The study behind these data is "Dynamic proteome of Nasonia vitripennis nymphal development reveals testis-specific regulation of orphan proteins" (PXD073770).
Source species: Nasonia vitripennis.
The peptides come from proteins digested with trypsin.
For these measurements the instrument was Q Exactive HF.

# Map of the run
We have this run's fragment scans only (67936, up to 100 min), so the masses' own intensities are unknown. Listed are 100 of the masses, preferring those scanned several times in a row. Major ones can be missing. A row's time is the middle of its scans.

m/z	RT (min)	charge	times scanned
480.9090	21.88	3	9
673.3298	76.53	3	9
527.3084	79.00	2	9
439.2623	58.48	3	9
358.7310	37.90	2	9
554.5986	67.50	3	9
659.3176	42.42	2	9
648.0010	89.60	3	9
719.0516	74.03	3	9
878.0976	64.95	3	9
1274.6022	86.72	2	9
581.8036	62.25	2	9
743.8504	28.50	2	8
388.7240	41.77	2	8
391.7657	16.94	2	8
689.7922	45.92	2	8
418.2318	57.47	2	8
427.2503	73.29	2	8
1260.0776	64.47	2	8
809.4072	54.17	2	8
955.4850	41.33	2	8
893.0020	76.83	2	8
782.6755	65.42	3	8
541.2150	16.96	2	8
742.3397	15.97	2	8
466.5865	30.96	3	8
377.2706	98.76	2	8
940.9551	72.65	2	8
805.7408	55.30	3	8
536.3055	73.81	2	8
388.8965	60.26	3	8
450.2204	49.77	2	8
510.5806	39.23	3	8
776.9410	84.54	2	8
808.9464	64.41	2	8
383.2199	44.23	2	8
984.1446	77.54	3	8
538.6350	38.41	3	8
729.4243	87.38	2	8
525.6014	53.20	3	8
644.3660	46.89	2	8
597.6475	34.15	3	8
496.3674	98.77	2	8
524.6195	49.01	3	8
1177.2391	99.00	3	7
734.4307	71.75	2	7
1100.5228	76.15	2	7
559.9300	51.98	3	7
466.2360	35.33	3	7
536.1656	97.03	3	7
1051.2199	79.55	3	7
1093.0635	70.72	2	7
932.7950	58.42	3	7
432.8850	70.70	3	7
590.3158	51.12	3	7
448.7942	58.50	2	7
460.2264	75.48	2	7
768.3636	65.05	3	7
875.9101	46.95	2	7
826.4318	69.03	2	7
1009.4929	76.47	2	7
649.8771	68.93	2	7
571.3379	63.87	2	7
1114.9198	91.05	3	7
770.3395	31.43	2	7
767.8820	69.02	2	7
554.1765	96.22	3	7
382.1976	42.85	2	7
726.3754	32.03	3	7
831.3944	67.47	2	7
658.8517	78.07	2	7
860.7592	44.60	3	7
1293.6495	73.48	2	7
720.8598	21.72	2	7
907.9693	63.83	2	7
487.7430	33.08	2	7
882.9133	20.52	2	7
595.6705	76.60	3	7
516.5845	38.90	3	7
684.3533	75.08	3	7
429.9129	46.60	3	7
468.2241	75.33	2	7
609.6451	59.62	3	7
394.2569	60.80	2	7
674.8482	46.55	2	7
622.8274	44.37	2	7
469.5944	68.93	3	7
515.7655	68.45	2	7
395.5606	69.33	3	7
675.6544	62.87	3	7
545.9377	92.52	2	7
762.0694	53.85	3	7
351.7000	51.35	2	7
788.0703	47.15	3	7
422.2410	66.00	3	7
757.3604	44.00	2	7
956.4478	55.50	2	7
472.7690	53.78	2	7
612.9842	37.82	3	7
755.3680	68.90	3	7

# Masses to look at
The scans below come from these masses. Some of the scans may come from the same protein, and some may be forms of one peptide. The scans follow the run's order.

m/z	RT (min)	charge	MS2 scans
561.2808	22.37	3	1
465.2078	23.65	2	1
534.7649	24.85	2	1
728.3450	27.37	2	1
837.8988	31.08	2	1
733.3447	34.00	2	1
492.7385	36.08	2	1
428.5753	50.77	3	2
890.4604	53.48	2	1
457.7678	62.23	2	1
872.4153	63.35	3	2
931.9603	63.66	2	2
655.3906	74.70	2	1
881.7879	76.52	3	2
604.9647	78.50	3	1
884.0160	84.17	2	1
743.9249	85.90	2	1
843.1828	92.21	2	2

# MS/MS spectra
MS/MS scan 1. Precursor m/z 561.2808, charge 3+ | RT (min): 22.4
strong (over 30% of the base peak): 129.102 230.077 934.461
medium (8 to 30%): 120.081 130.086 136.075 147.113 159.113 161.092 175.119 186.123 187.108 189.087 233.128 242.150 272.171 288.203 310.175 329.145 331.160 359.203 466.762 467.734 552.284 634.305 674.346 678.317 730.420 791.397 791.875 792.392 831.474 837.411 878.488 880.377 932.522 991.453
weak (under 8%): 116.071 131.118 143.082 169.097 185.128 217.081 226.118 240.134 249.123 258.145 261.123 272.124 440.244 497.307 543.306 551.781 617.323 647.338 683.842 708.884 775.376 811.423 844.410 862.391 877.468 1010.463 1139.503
Best candidate: VSEVKEC[Carbamidomethyl]YNQAVQK
Estimated probability: 99%
Lower-ranked matches: none found
From: Membrane-associated protein Hem (100118019, A0A7M7G360)
Fragment matches: y1 at 147.113, y8 at 1010.463, y9 at 1139.503, y10²⁺ at 634.305, y11²⁺ at 683.842, y13²⁺ at 791.875, b2 at 187.108, b5 at 543.306, y1-H2O at 129.102, y1-NH3 at 130.086, y2-NH3 at 258.145, b2-H2O at 169.097, a2 at 159.113, imm Y at 136.075

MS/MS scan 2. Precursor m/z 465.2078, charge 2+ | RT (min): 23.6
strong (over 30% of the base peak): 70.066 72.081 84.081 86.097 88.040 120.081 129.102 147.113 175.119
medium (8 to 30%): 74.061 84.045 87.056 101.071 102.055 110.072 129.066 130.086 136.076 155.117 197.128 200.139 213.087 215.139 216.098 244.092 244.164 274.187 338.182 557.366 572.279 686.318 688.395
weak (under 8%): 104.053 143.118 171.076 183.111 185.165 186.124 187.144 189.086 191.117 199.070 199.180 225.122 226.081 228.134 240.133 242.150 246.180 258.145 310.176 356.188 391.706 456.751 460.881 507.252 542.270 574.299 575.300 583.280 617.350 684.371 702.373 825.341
Best candidate: NENSFYR
Estimated probability: 98%
Lower-ranked matches: none found
From: Membrane-associated protein Hem (100118019, A0A7M7G360)
Fragment matches: y1 at 175.119, y2 at 338.182, y4 at 572.279, y5 at 686.318, b2 at 244.092, b2-H2O at 226.081, a1 at 87.056, a2 at 216.098, imm E-H2O at 84.045, imm E at 102.055, imm F at 120.081, imm Y at 136.076

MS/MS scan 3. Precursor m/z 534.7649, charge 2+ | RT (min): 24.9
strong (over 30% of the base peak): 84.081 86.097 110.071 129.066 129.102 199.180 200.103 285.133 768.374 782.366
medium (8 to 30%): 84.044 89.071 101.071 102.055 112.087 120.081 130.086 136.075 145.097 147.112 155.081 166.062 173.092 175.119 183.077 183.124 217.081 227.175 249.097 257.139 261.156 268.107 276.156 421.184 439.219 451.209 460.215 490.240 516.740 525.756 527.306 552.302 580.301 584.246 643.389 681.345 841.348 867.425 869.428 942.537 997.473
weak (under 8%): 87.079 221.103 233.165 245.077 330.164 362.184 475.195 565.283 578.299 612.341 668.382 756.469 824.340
Best candidate: AGATSELYEK
Estimated probability: 99%
Lower-ranked matches: none found
From: CRAL-TRIO domain-containing protein (100118878, A0A7M7G481)
Fragment matches: y1 at 147.112, y2 at 276.156, y3 at 439.219, y4 at 552.302, y5 at 681.345, y6 at 768.374, y7 at 869.428, y9 at 997.473, b2 at 129.066, b3 at 200.103, y1-H2O at 129.102, y1-NH3 at 130.086, y9-H2O²⁺ at 490.240, a2 at 101.071, precursor-H2O²⁺ at 525.756, internal SEL at 330.164, imm E-H2O at 84.044, imm K-NH3 at 84.081, imm L/I at 86.097, imm E at 102.055, imm Y at 136.075

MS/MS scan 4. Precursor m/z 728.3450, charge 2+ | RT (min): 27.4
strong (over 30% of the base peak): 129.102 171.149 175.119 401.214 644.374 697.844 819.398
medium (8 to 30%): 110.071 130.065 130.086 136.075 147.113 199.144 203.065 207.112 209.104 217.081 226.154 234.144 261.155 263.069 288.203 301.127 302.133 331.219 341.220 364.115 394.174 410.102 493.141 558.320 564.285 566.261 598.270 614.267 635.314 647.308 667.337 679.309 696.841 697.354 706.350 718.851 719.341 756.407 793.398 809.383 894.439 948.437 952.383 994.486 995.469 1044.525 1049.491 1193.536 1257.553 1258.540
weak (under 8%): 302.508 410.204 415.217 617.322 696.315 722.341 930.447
Best candidate: VVSEM[Oxidation]TSAAGLSC[Carbamidomethyl]K
Estimated probability: 99%
Lower-ranked matches: none found
From: Membrane-associated protein Hem (100118019, A0A7M7G360)
Fragment matches: y1 at 147.113, y3 at 394.174, y5 at 564.285, y6 at 635.314, y7 at 706.350, y8 at 793.398, y9 at 894.439, y12 at 1257.553, b2 at 199.144, b4 at 415.217, y1-H2O at 129.102, y1-NH3 at 130.086, a2 at 171.149, precursor-H2O²⁺ at 719.341, internal SEM[Oxidation] at 364.115

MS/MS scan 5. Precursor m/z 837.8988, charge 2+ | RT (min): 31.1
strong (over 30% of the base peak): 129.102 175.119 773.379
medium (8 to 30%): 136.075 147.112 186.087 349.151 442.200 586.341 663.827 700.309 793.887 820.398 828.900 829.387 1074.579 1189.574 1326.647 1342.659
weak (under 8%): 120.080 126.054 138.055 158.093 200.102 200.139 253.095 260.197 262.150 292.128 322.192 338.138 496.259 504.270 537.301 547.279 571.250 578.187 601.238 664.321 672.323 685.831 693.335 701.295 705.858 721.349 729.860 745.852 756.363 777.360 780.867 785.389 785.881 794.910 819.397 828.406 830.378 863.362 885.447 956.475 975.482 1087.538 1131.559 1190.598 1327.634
Best candidate: NAYHDVYKLEHAQS
Estimated probability: 99%
Lower-ranked matches: none found
From: Membrane-associated protein Hem (100118019, A0A7M7G360)
Fragment matches: y4 at 442.200, y5 at 571.250, y8 at 975.482, y10 at 1189.574, y11 at 1326.647, y11²⁺ at 663.827, y13²⁺ at 780.867, b2 at 186.087, b3 at 349.151, b5 at 601.238, b6 at 700.309, b7 at 863.362, b11²⁺ at 685.831, b12²⁺ at 721.349, b13²⁺ at 785.389, b9-NH3 at 1087.538, a2 at 158.093, precursor-H2O²⁺ at 828.900, precursor-NH3²⁺ at 829.387, imm Y at 136.075

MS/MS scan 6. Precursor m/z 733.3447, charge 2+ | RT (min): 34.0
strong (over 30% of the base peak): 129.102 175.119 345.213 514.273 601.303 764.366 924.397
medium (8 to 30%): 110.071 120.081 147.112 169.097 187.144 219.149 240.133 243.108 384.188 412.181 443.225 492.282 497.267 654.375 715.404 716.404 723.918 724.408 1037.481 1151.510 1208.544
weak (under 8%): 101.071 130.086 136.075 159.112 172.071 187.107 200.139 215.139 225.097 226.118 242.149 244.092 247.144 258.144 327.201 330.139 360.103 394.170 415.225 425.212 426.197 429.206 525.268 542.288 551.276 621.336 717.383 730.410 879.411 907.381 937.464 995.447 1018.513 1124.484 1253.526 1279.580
Best candidate: VSAGNIC[Carbamidomethyl]YSPNQR
Estimated probability: 99%
Lower-ranked matches: none found
From: Membrane-associated protein Hem (100118019, A0A7M7G360)
Fragment matches: y1 at 175.119, y4 at 514.273, y5 at 601.303, y6 at 764.366, y7 at 924.397, y8 at 1037.481, y10 at 1208.544, y11 at 1279.580, b2 at 187.107, b3 at 258.144, b5 at 429.206, b6 at 542.288, b2-H2O at 169.097, b3-H2O at 240.133, b5-NH3 at 412.181, b6-NH3 at 525.268, a2 at 159.112, internal GN at 172.071, internal NQ at 243.108, internal SAGN at 330.139, imm Q at 101.071, imm Y at 136.075

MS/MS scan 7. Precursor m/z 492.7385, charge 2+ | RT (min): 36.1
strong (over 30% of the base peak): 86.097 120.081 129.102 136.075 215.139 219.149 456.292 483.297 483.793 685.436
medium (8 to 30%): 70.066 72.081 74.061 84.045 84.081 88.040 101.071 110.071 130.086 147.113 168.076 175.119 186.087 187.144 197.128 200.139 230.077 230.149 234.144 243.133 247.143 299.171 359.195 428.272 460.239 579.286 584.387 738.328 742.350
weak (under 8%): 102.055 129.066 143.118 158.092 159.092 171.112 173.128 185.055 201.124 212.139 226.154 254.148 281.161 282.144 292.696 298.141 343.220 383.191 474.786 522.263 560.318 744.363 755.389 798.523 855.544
Best candidate: FVYDPESK
Estimated probability: 65%
Lower-ranked matches: none of these (prob. 35%)
From: Elongation factor G, mitochondrial (100119401, A0A7M7G4M5), if the peptide is right
Fragment matches: y1 at 147.113, y2 at 234.144, y4 at 460.239, y6 at 738.328, b2 at 247.143, y1-H2O at 129.102, y1-NH3 at 130.086, a2 at 219.149, imm P at 70.066, imm V at 72.081, imm E-H2O at 84.045, imm K-NH3 at 84.081, imm D at 88.040, imm E at 102.055, imm F at 120.081, imm Y at 136.075

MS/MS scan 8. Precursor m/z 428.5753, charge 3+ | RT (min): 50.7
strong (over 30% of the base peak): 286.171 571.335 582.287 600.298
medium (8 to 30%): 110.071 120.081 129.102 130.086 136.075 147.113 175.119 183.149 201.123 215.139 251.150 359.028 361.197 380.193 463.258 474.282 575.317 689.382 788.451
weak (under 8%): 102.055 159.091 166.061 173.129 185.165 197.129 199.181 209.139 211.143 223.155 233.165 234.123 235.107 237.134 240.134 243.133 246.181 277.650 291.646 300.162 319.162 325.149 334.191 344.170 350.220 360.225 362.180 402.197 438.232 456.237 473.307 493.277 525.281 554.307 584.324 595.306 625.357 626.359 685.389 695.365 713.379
Best candidate: KESGPTIPIWR
Estimated probability: 99%
Lower-ranked matches: none found
From: Major facilitator superfamily (MFS) profile domain-containing protein (116415675, A0A7M7IT26)
Fragment matches: y1 at 175.119, y2 at 361.197, y3 at 474.282, y4 at 571.335, y4²⁺ at 286.171, b4 at 402.197, b6 at 600.298, b7 at 713.379, y2-NH3 at 344.170, y4-NH3 at 554.307, b2-H2O at 240.134, b6-H2O at 582.287, b6-H2O²⁺ at 291.646, b7-H2O at 695.365, a7 at 685.389, internal IP-CO at 183.149, internal TI-H2O at 197.129, internal IP at 211.143, internal TI at 215.139, imm E at 102.055, imm W at 159.091
Probably mixed in: LEIHVSELNVK (3+), giving y1 at 147.113, b2 at 243.133, y2 at 246.181, y3 at 360.225, y4 at 473.307, b4 at 493.277, y6 at 689.382, y7 at 788.451

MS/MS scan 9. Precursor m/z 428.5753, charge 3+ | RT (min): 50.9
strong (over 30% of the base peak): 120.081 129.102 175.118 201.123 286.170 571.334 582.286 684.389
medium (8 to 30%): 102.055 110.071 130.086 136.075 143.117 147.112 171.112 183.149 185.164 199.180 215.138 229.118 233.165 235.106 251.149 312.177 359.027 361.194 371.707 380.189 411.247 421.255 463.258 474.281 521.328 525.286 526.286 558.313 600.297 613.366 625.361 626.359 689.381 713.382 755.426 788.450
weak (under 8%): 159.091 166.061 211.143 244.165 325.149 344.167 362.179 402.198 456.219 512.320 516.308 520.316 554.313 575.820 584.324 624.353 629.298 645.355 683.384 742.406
Same precursor as scan 8 and at about the same time. Shared peaks include that scan's b4, b6, b7, y1, y2, y3, y4 and y4²⁺.
Best candidate: KESGPTIPIWR
Estimated probability: 99%
Lower-ranked matches: none found
From: Major facilitator superfamily (MFS) profile domain-containing protein (116415675, A0A7M7IT26)
Fragment matches: y1 at 175.118, y2 at 361.194, y3 at 474.281, y4 at 571.334, y4²⁺ at 286.170, b4 at 402.198, b6 at 600.297, b7 at 713.382, y2-NH3 at 344.167, b6-H2O at 582.286, imm E at 102.055, imm W at 159.091

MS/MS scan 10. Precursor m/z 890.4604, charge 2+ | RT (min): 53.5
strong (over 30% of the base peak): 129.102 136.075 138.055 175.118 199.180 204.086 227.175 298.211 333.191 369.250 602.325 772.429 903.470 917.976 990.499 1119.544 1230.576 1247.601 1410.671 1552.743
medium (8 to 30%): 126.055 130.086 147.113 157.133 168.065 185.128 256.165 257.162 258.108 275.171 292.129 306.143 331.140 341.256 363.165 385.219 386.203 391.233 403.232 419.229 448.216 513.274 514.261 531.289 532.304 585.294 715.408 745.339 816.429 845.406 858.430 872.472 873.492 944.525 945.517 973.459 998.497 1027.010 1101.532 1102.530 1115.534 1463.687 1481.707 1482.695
Best candidate: IIAAYQESMGIAQQQK via the M+1 peak
Estimated probability: 99%
Lower-ranked matches: none found
From: Elongation factor G, mitochondrial (100119401, A0A7M7G4M5)
Fragment matches: y1 at 147.113, y2 at 275.171, y3 at 403.232, y4 at 531.289, y5 at 602.325, y6 at 715.408, y7 at 772.429, y8 at 903.470, y9 at 990.499, y10 at 1119.544, y11 at 1247.601, y12 at 1410.671, y13 at 1481.707, y14 at 1552.743, b2 at 227.175, b3 at 298.211, b4 at 369.250, y1-H2O at 129.102, y1-NH3 at 130.086, y2-H2O at 257.162, y3-H2O at 385.219, y3-NH3 at 386.203, y4-H2O at 513.274, y4-NH3 at 514.261, y5-NH3 at 585.294, y10-H2O at 1101.532, y11-NH3 at 1230.576, y13-H2O at 1463.687, b8-H2O at 858.430, a2 at 199.180, a4 at 341.256, internal IA-CO at 157.133, internal IA at 185.128, internal IAA at 256.165, internal QE at 258.108, internal YQ at 292.129, internal AAY at 306.143, internal AYQ at 363.165, internal IAAY at 419.229, imm Y at 136.075, y10-H2O isotope at 1102.530

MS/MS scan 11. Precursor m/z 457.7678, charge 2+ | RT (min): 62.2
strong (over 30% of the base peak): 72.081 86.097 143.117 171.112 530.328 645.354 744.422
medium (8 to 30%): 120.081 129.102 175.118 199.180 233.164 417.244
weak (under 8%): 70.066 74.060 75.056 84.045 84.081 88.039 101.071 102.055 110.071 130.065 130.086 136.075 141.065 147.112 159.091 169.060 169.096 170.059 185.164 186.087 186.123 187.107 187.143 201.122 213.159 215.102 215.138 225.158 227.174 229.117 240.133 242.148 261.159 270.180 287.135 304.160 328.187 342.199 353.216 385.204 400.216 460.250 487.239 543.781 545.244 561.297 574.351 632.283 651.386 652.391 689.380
Best candidate: GIVDIIER
Estimated probability: 99%
Lower-ranked matches: none found
From: Elongation factor G, mitochondrial (100119401, A0A7M7G4M5)
Fragment matches: y1 at 175.118, y2 at 304.160, y3 at 417.244, y4 at 530.328, y5 at 645.354, y6 at 744.422, b2 at 171.112, b3 at 270.180, b4 at 385.204, y2-NH3 at 287.135, y3-NH3 at 400.216, a2 at 143.117, internal IV-CO at 185.164, internal VD-CO at 187.107, internal II-CO at 199.180, internal DI-CO at 201.122, internal IV at 213.159, internal VD at 215.102, internal II at 227.174, internal DI at 229.117, internal IVD at 328.187, internal DII at 342.199, imm V at 72.081, imm E-H2O at 84.045, imm L/I at 86.097, imm D at 88.039, imm E at 102.055

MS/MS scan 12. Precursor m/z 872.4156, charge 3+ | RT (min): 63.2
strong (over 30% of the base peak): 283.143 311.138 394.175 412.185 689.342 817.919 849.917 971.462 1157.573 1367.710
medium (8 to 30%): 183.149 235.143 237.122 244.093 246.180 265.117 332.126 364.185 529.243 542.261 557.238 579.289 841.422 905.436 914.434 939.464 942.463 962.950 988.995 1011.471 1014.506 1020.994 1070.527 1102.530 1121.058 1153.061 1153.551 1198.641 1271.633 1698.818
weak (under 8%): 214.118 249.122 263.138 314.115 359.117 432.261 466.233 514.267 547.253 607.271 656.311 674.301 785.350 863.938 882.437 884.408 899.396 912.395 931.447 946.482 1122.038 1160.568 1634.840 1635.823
Best candidate: unknown

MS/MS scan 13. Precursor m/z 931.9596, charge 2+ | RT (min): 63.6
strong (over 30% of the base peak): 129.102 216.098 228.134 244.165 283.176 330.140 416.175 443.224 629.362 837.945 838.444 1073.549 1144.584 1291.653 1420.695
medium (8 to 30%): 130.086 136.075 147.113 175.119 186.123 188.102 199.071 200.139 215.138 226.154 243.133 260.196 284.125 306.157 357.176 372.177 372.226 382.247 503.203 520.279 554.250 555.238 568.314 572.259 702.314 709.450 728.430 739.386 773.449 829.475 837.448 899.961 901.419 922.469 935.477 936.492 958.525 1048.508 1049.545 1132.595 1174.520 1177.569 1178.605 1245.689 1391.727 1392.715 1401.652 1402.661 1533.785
Best candidate: NTNLEFADETVGTNIPK
Estimated probability: 99%
Lower-ranked matches: none found
From: Elongation factor G, mitochondrial (100119401, A0A7M7G4M5)
Fragment matches: y1 at 147.113, y2 at 244.165, y6 at 629.362, y7 at 728.430, y8 at 829.475, y9 at 958.525, y10 at 1073.549, y11 at 1144.584, y12 at 1291.653, y13 at 1420.695, y14 at 1533.785, b2 at 216.098, b3 at 330.140, b4 at 443.224, y1-H2O at 129.102, y1-NH3 at 130.086, y2-H2O at 226.154, b2-NH3 at 199.071, b5-NH3 at 555.238, b6-NH3 at 702.314, a2 at 188.102, internal NL-CO at 200.139, internal LE-CO at 215.138, internal NL at 228.134, internal LE at 243.133, internal NLE at 357.176

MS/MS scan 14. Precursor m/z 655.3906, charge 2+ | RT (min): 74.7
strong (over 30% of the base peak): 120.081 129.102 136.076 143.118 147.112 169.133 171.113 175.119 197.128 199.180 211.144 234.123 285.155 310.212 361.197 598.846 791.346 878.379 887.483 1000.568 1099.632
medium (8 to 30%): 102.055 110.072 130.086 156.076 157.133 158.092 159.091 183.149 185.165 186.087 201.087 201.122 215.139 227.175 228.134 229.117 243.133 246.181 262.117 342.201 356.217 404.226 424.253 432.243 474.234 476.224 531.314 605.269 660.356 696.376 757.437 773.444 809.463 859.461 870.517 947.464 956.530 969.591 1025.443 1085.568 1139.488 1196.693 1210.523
Best candidate: IPVLNLEVGEVK
Estimated probability: 99%
Lower-ranked matches: none found
From: Major facilitator superfamily (MFS) profile domain-containing protein (116415675, A0A7M7IT26)
Fragment matches: y1 at 147.112, y2 at 246.181, y4 at 432.243, y5 at 531.314, y6 at 660.356, y7 at 773.444, y8 at 887.483, y9 at 1000.568, y10 at 1099.632, y11 at 1196.693, y11²⁺ at 598.846, b2 at 211.144, b3 at 310.212, y1-H2O at 129.102, y1-NH3 at 130.086, a2 at 183.149, internal LEV at 342.201, internal PVLN at 424.253, imm E at 102.055

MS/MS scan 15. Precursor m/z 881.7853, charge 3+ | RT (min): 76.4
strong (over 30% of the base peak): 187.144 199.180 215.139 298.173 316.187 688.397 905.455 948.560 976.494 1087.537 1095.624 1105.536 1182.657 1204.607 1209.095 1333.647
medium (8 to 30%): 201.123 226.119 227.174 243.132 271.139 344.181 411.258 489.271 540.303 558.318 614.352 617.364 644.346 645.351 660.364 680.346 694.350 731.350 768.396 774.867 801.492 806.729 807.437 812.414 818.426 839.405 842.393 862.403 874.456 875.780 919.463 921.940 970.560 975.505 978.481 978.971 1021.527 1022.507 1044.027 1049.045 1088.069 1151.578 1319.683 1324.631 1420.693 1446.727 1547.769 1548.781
Best candidate: LIDGASHIVDSSEHSFFLATQGAIK
Estimated probability: 99%
Lower-ranked matches: none found
From: Elongation factor G, mitochondrial (100119401, A0A7M7G4M5)
Fragment matches: y6 at 617.364, y7 at 688.397, y8 at 801.492, y9 at 948.560, y10 at 1095.624, y11 at 1182.657, y12²⁺ at 660.364, y14²⁺ at 768.396, y18²⁺ at 975.505, y19²⁺ at 1044.027, y20²⁺ at 1087.537, y22²⁺ at 1151.578, y23²⁺ at 1209.095, b2 at 227.174, b7 at 694.350, b8 at 807.437, b10 at 1021.527, b13 at 1324.631, b14²⁺ at 731.350, b15²⁺ at 774.867, b17²⁺ at 921.940, b18²⁺ at 978.481, b16-H2O²⁺ at 839.405, a2 at 199.180, precursor-H2O³⁺ at 875.780
Probably mixed in: TITLEVEASDTIENVK (2+), giving b2 at 215.139, b3 at 316.187, y4 at 489.271, b5 at 558.318, y7 at 818.426, y8 at 905.455, y9 at 976.494, y10 at 1105.536, y11 at 1204.607, y12 at 1333.647, y13 at 1446.727

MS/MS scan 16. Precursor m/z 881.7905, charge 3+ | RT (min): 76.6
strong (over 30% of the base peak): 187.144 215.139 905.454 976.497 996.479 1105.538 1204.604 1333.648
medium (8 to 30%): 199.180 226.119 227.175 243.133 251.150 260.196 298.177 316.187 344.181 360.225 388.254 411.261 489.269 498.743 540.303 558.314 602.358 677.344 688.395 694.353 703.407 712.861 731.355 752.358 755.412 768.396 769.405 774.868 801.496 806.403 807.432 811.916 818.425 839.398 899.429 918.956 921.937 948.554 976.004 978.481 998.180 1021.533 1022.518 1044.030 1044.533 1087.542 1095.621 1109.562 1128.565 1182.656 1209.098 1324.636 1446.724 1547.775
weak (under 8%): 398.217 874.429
Same precursor as scan 15 and at about the same time. Shared peaks include scan 15's y7, y9, y10, y11, y14²⁺, y19²⁺, y20²⁺ and y23²⁺.
Best candidate: LIDGASHIVDSSEHSFFLATQGAIK
Estimated probability: 90%
Lower-ranked matches: none found
From: Elongation factor G, mitochondrial (100119401, A0A7M7G4M5)
Fragment matches: y2 at 260.196, y4 at 388.254, y7 at 688.395, y9 at 948.554, y10 at 1095.621, y11 at 1182.656, y14²⁺ at 768.396, y15²⁺ at 811.916, y17²⁺ at 918.956, y19²⁺ at 1044.030, y20²⁺ at 1087.542, y23²⁺ at 1209.098, b2 at 227.175, b7 at 694.353, b8 at 807.432, b10 at 1021.533, b13 at 1324.636, b14²⁺ at 731.355, b15²⁺ at 774.868, b17²⁺ at 921.937, b18²⁺ at 978.481, b21²⁺ at 1128.565, b16-H2O²⁺ at 839.398, a2 at 199.180, y19²⁺ isotope at 1044.533

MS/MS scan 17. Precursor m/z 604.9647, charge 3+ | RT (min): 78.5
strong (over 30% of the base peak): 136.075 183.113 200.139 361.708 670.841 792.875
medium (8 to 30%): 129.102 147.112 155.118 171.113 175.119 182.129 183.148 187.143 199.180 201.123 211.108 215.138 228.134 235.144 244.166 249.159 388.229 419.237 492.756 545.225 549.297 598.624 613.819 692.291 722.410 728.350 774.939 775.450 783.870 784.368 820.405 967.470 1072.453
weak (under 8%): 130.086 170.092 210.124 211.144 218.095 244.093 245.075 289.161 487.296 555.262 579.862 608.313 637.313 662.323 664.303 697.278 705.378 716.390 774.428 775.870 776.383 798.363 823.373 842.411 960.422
Best candidate: QVEDNELFDFRPFR via the M+1 peak
Estimated probability: 99%
Lower-ranked matches: none found
From: Membrane-associated protein Hem (100118019, A0A7M7G360)
Fragment matches: y1 at 175.119, y3 at 419.237, y3²⁺ at 210.124, y5 at 722.410, y5²⁺ at 361.708, y7²⁺ at 492.756, y8²⁺ at 549.297, y9²⁺ at 613.819, y10²⁺ at 670.841, y11²⁺ at 728.350, y12²⁺ at 792.875, y13²⁺ at 842.411, b2 at 228.134, y5-NH3 at 705.378, y6-NH3 at 820.405, y7-NH3 at 967.470, y10-NH3²⁺ at 662.323, y12-H2O²⁺ at 783.870, y12-NH3²⁺ at 784.368, b2-NH3 at 211.108, b6-H2O at 697.278, b9-H2O at 1072.453, a2 at 200.139, precursor-H2O³⁺ at 598.624, internal NE at 244.093, internal ED at 245.075

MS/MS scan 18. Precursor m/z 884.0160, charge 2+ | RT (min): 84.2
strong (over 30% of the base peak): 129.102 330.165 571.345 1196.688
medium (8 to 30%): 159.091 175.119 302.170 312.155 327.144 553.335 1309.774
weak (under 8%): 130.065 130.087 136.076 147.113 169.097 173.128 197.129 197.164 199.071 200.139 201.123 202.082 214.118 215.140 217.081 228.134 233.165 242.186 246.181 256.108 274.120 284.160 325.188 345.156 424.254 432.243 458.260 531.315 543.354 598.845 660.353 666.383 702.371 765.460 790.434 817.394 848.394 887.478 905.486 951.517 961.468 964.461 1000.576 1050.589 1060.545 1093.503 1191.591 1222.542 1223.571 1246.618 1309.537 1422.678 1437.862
Against scan 14, the neutral mass is about 457.25 Da heavier. The peaks in common include scan 14's y2, y4, y5, y6, y8, y9, y11 and y11²⁺.
Best candidate: [Acetyl]-SSIKIPVLNLEVGEVK
Estimated probability: 99%
Lower-ranked matches: none found
From: Major facilitator superfamily (MFS) profile domain-containing protein (116415675, A0A7M7IT26)
Fragment matches: y1 at 147.113, y2 at 246.181, y4 at 432.243, y5 at 531.315, y6 at 660.353, y8 at 887.478, y9 at 1000.576, y11 at 1196.688, y11²⁺ at 598.845, y12 at 1309.774, y13 at 1437.862, b2 at 217.081, b3 at 330.165, b4 at 458.260, b5 at 571.345, y1-H2O at 129.102, y1-NH3 at 130.087, b2-H2O at 199.071, b3-H2O at 312.155, b5-H2O at 553.335, a3 at 302.170, internal SI-CO at 173.128, internal PV at 197.129, internal LN-CO at 200.139, internal SI at 201.123, internal LN at 228.134, internal IK at 242.186, internal PVLN at 424.254, internal PVLNLE at 666.383

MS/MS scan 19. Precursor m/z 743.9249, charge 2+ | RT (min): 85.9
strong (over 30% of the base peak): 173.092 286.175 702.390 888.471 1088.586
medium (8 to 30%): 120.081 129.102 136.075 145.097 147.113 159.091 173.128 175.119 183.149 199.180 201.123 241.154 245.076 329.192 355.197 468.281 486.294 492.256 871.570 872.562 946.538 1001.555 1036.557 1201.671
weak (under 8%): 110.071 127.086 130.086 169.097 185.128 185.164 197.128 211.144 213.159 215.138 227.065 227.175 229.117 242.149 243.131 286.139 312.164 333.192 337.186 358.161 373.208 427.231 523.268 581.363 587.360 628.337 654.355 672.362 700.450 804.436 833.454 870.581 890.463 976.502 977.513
Best candidate: TALISLWPIYPGR
Estimated probability: 99%
Lower-ranked matches: none found
From: Membrane-associated protein Hem (100118019, A0A7M7G360)
Fragment matches: y1 at 175.119, y3 at 329.192, y4 at 492.256, y6 at 702.390, y7 at 888.471, y8 at 1001.555, y9 at 1088.586, y10 at 1201.671, b2 at 173.092, b3 at 286.175, b5 at 486.294, y3-NH3 at 312.164, b5-H2O at 468.281, b6-H2O at 581.363, a2 at 145.097, internal IS-CO at 173.128, internal PI-CO at 183.149, internal AL at 185.128, internal LI-CO at 199.180, internal IS at 201.123, internal PI at 211.144, internal LI at 227.175, imm Y at 136.075, imm W at 159.091

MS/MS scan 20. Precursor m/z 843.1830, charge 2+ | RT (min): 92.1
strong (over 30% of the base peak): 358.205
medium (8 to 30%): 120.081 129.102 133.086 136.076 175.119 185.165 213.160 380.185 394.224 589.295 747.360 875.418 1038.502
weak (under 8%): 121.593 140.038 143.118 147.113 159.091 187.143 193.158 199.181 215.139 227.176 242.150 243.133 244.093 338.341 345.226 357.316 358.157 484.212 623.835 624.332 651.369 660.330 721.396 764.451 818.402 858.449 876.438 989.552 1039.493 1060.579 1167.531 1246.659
Best candidate: unknown

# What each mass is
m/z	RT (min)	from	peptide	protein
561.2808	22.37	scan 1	VSEVKEC[Carbamidomethyl]YNQAVQK	Membrane-associated protein Hem (A0A7M7G360)
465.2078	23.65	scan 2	NENSFYR	Membrane-associated protein Hem (A0A7M7G360)
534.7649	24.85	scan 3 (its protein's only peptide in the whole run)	AGATSELYEK	CRAL-TRIO domain-containing protein (A0A7M7G481) (rests on one peptide)
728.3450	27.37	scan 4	VVSEM[Oxidation]TSAAGLSC[Carbamidomethyl]K	Membrane-associated protein Hem (A0A7M7G360)
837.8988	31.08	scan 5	NAYHDVYKLEHAQS	Membrane-associated protein Hem (A0A7M7G360)
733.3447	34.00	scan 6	VSAGNIC[Carbamidomethyl]YSPNQR	Membrane-associated protein Hem (A0A7M7G360)
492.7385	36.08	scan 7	FVYDPESK (uncertain)	Elongation factor G, mitochondrial (A0A7M7G4M5), if the peptide is right
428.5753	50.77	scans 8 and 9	KESGPTIPIWR	Major facilitator superfamily (MFS) profile domain-containing protein (A0A7M7IT26)
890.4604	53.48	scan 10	IIAAYQESMGIAQQQK via the M+1 peak	Elongation factor G, mitochondrial (A0A7M7G4M5)
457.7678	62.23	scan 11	GIVDIIER	Elongation factor G, mitochondrial (A0A7M7G4M5)
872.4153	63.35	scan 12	unlabelled	-
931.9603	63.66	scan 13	NTNLEFADETVGTNIPK	Elongation factor G, mitochondrial (A0A7M7G4M5)
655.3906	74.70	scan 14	IPVLNLEVGEVK	Major facilitator superfamily (MFS) profile domain-containing protein (A0A7M7IT26)
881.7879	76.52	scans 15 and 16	LIDGASHIVDSSEHSFFLATQGAIK	Elongation factor G, mitochondrial (A0A7M7G4M5)
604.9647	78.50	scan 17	QVEDNELFDFRPFR via the M+1 peak	Membrane-associated protein Hem (A0A7M7G360)
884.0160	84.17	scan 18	[Acetyl]-SSIKIPVLNLEVGEVK	Major facilitator superfamily (MFS) profile domain-containing protein (A0A7M7IT26)
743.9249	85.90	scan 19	TALISLWPIYPGR	Membrane-associated protein Hem (A0A7M7G360)
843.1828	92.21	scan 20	unlabelled	-

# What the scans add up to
- Scans 1, 2, 4, 5, 6, 17 and 19: 7 peptides of Membrane-associated protein Hem (100118019, A0A7M7G360). These scans cover residues 200-212, 315-328, 474-487, 799-811, 953-966, 1008-1014 and 1110-1123 of its 1123 residues.
- Scans 8, 9, 14 and 18: 3 peptides of Major facilitator superfamily (MFS) profile domain-containing protein (116415675, A0A7M7IT26). These scans cover residues 2-17 and 239-249 of its 588 residues.
- Scans 10, 11, 13, 15 and 16: 4 peptides of Elongation factor G, mitochondrial (100119401, A0A7M7G4M5). These scans cover residues 213-220, 563-579, 610-634 and 730-745 of its 748 residues. Scan 7 may belong here too.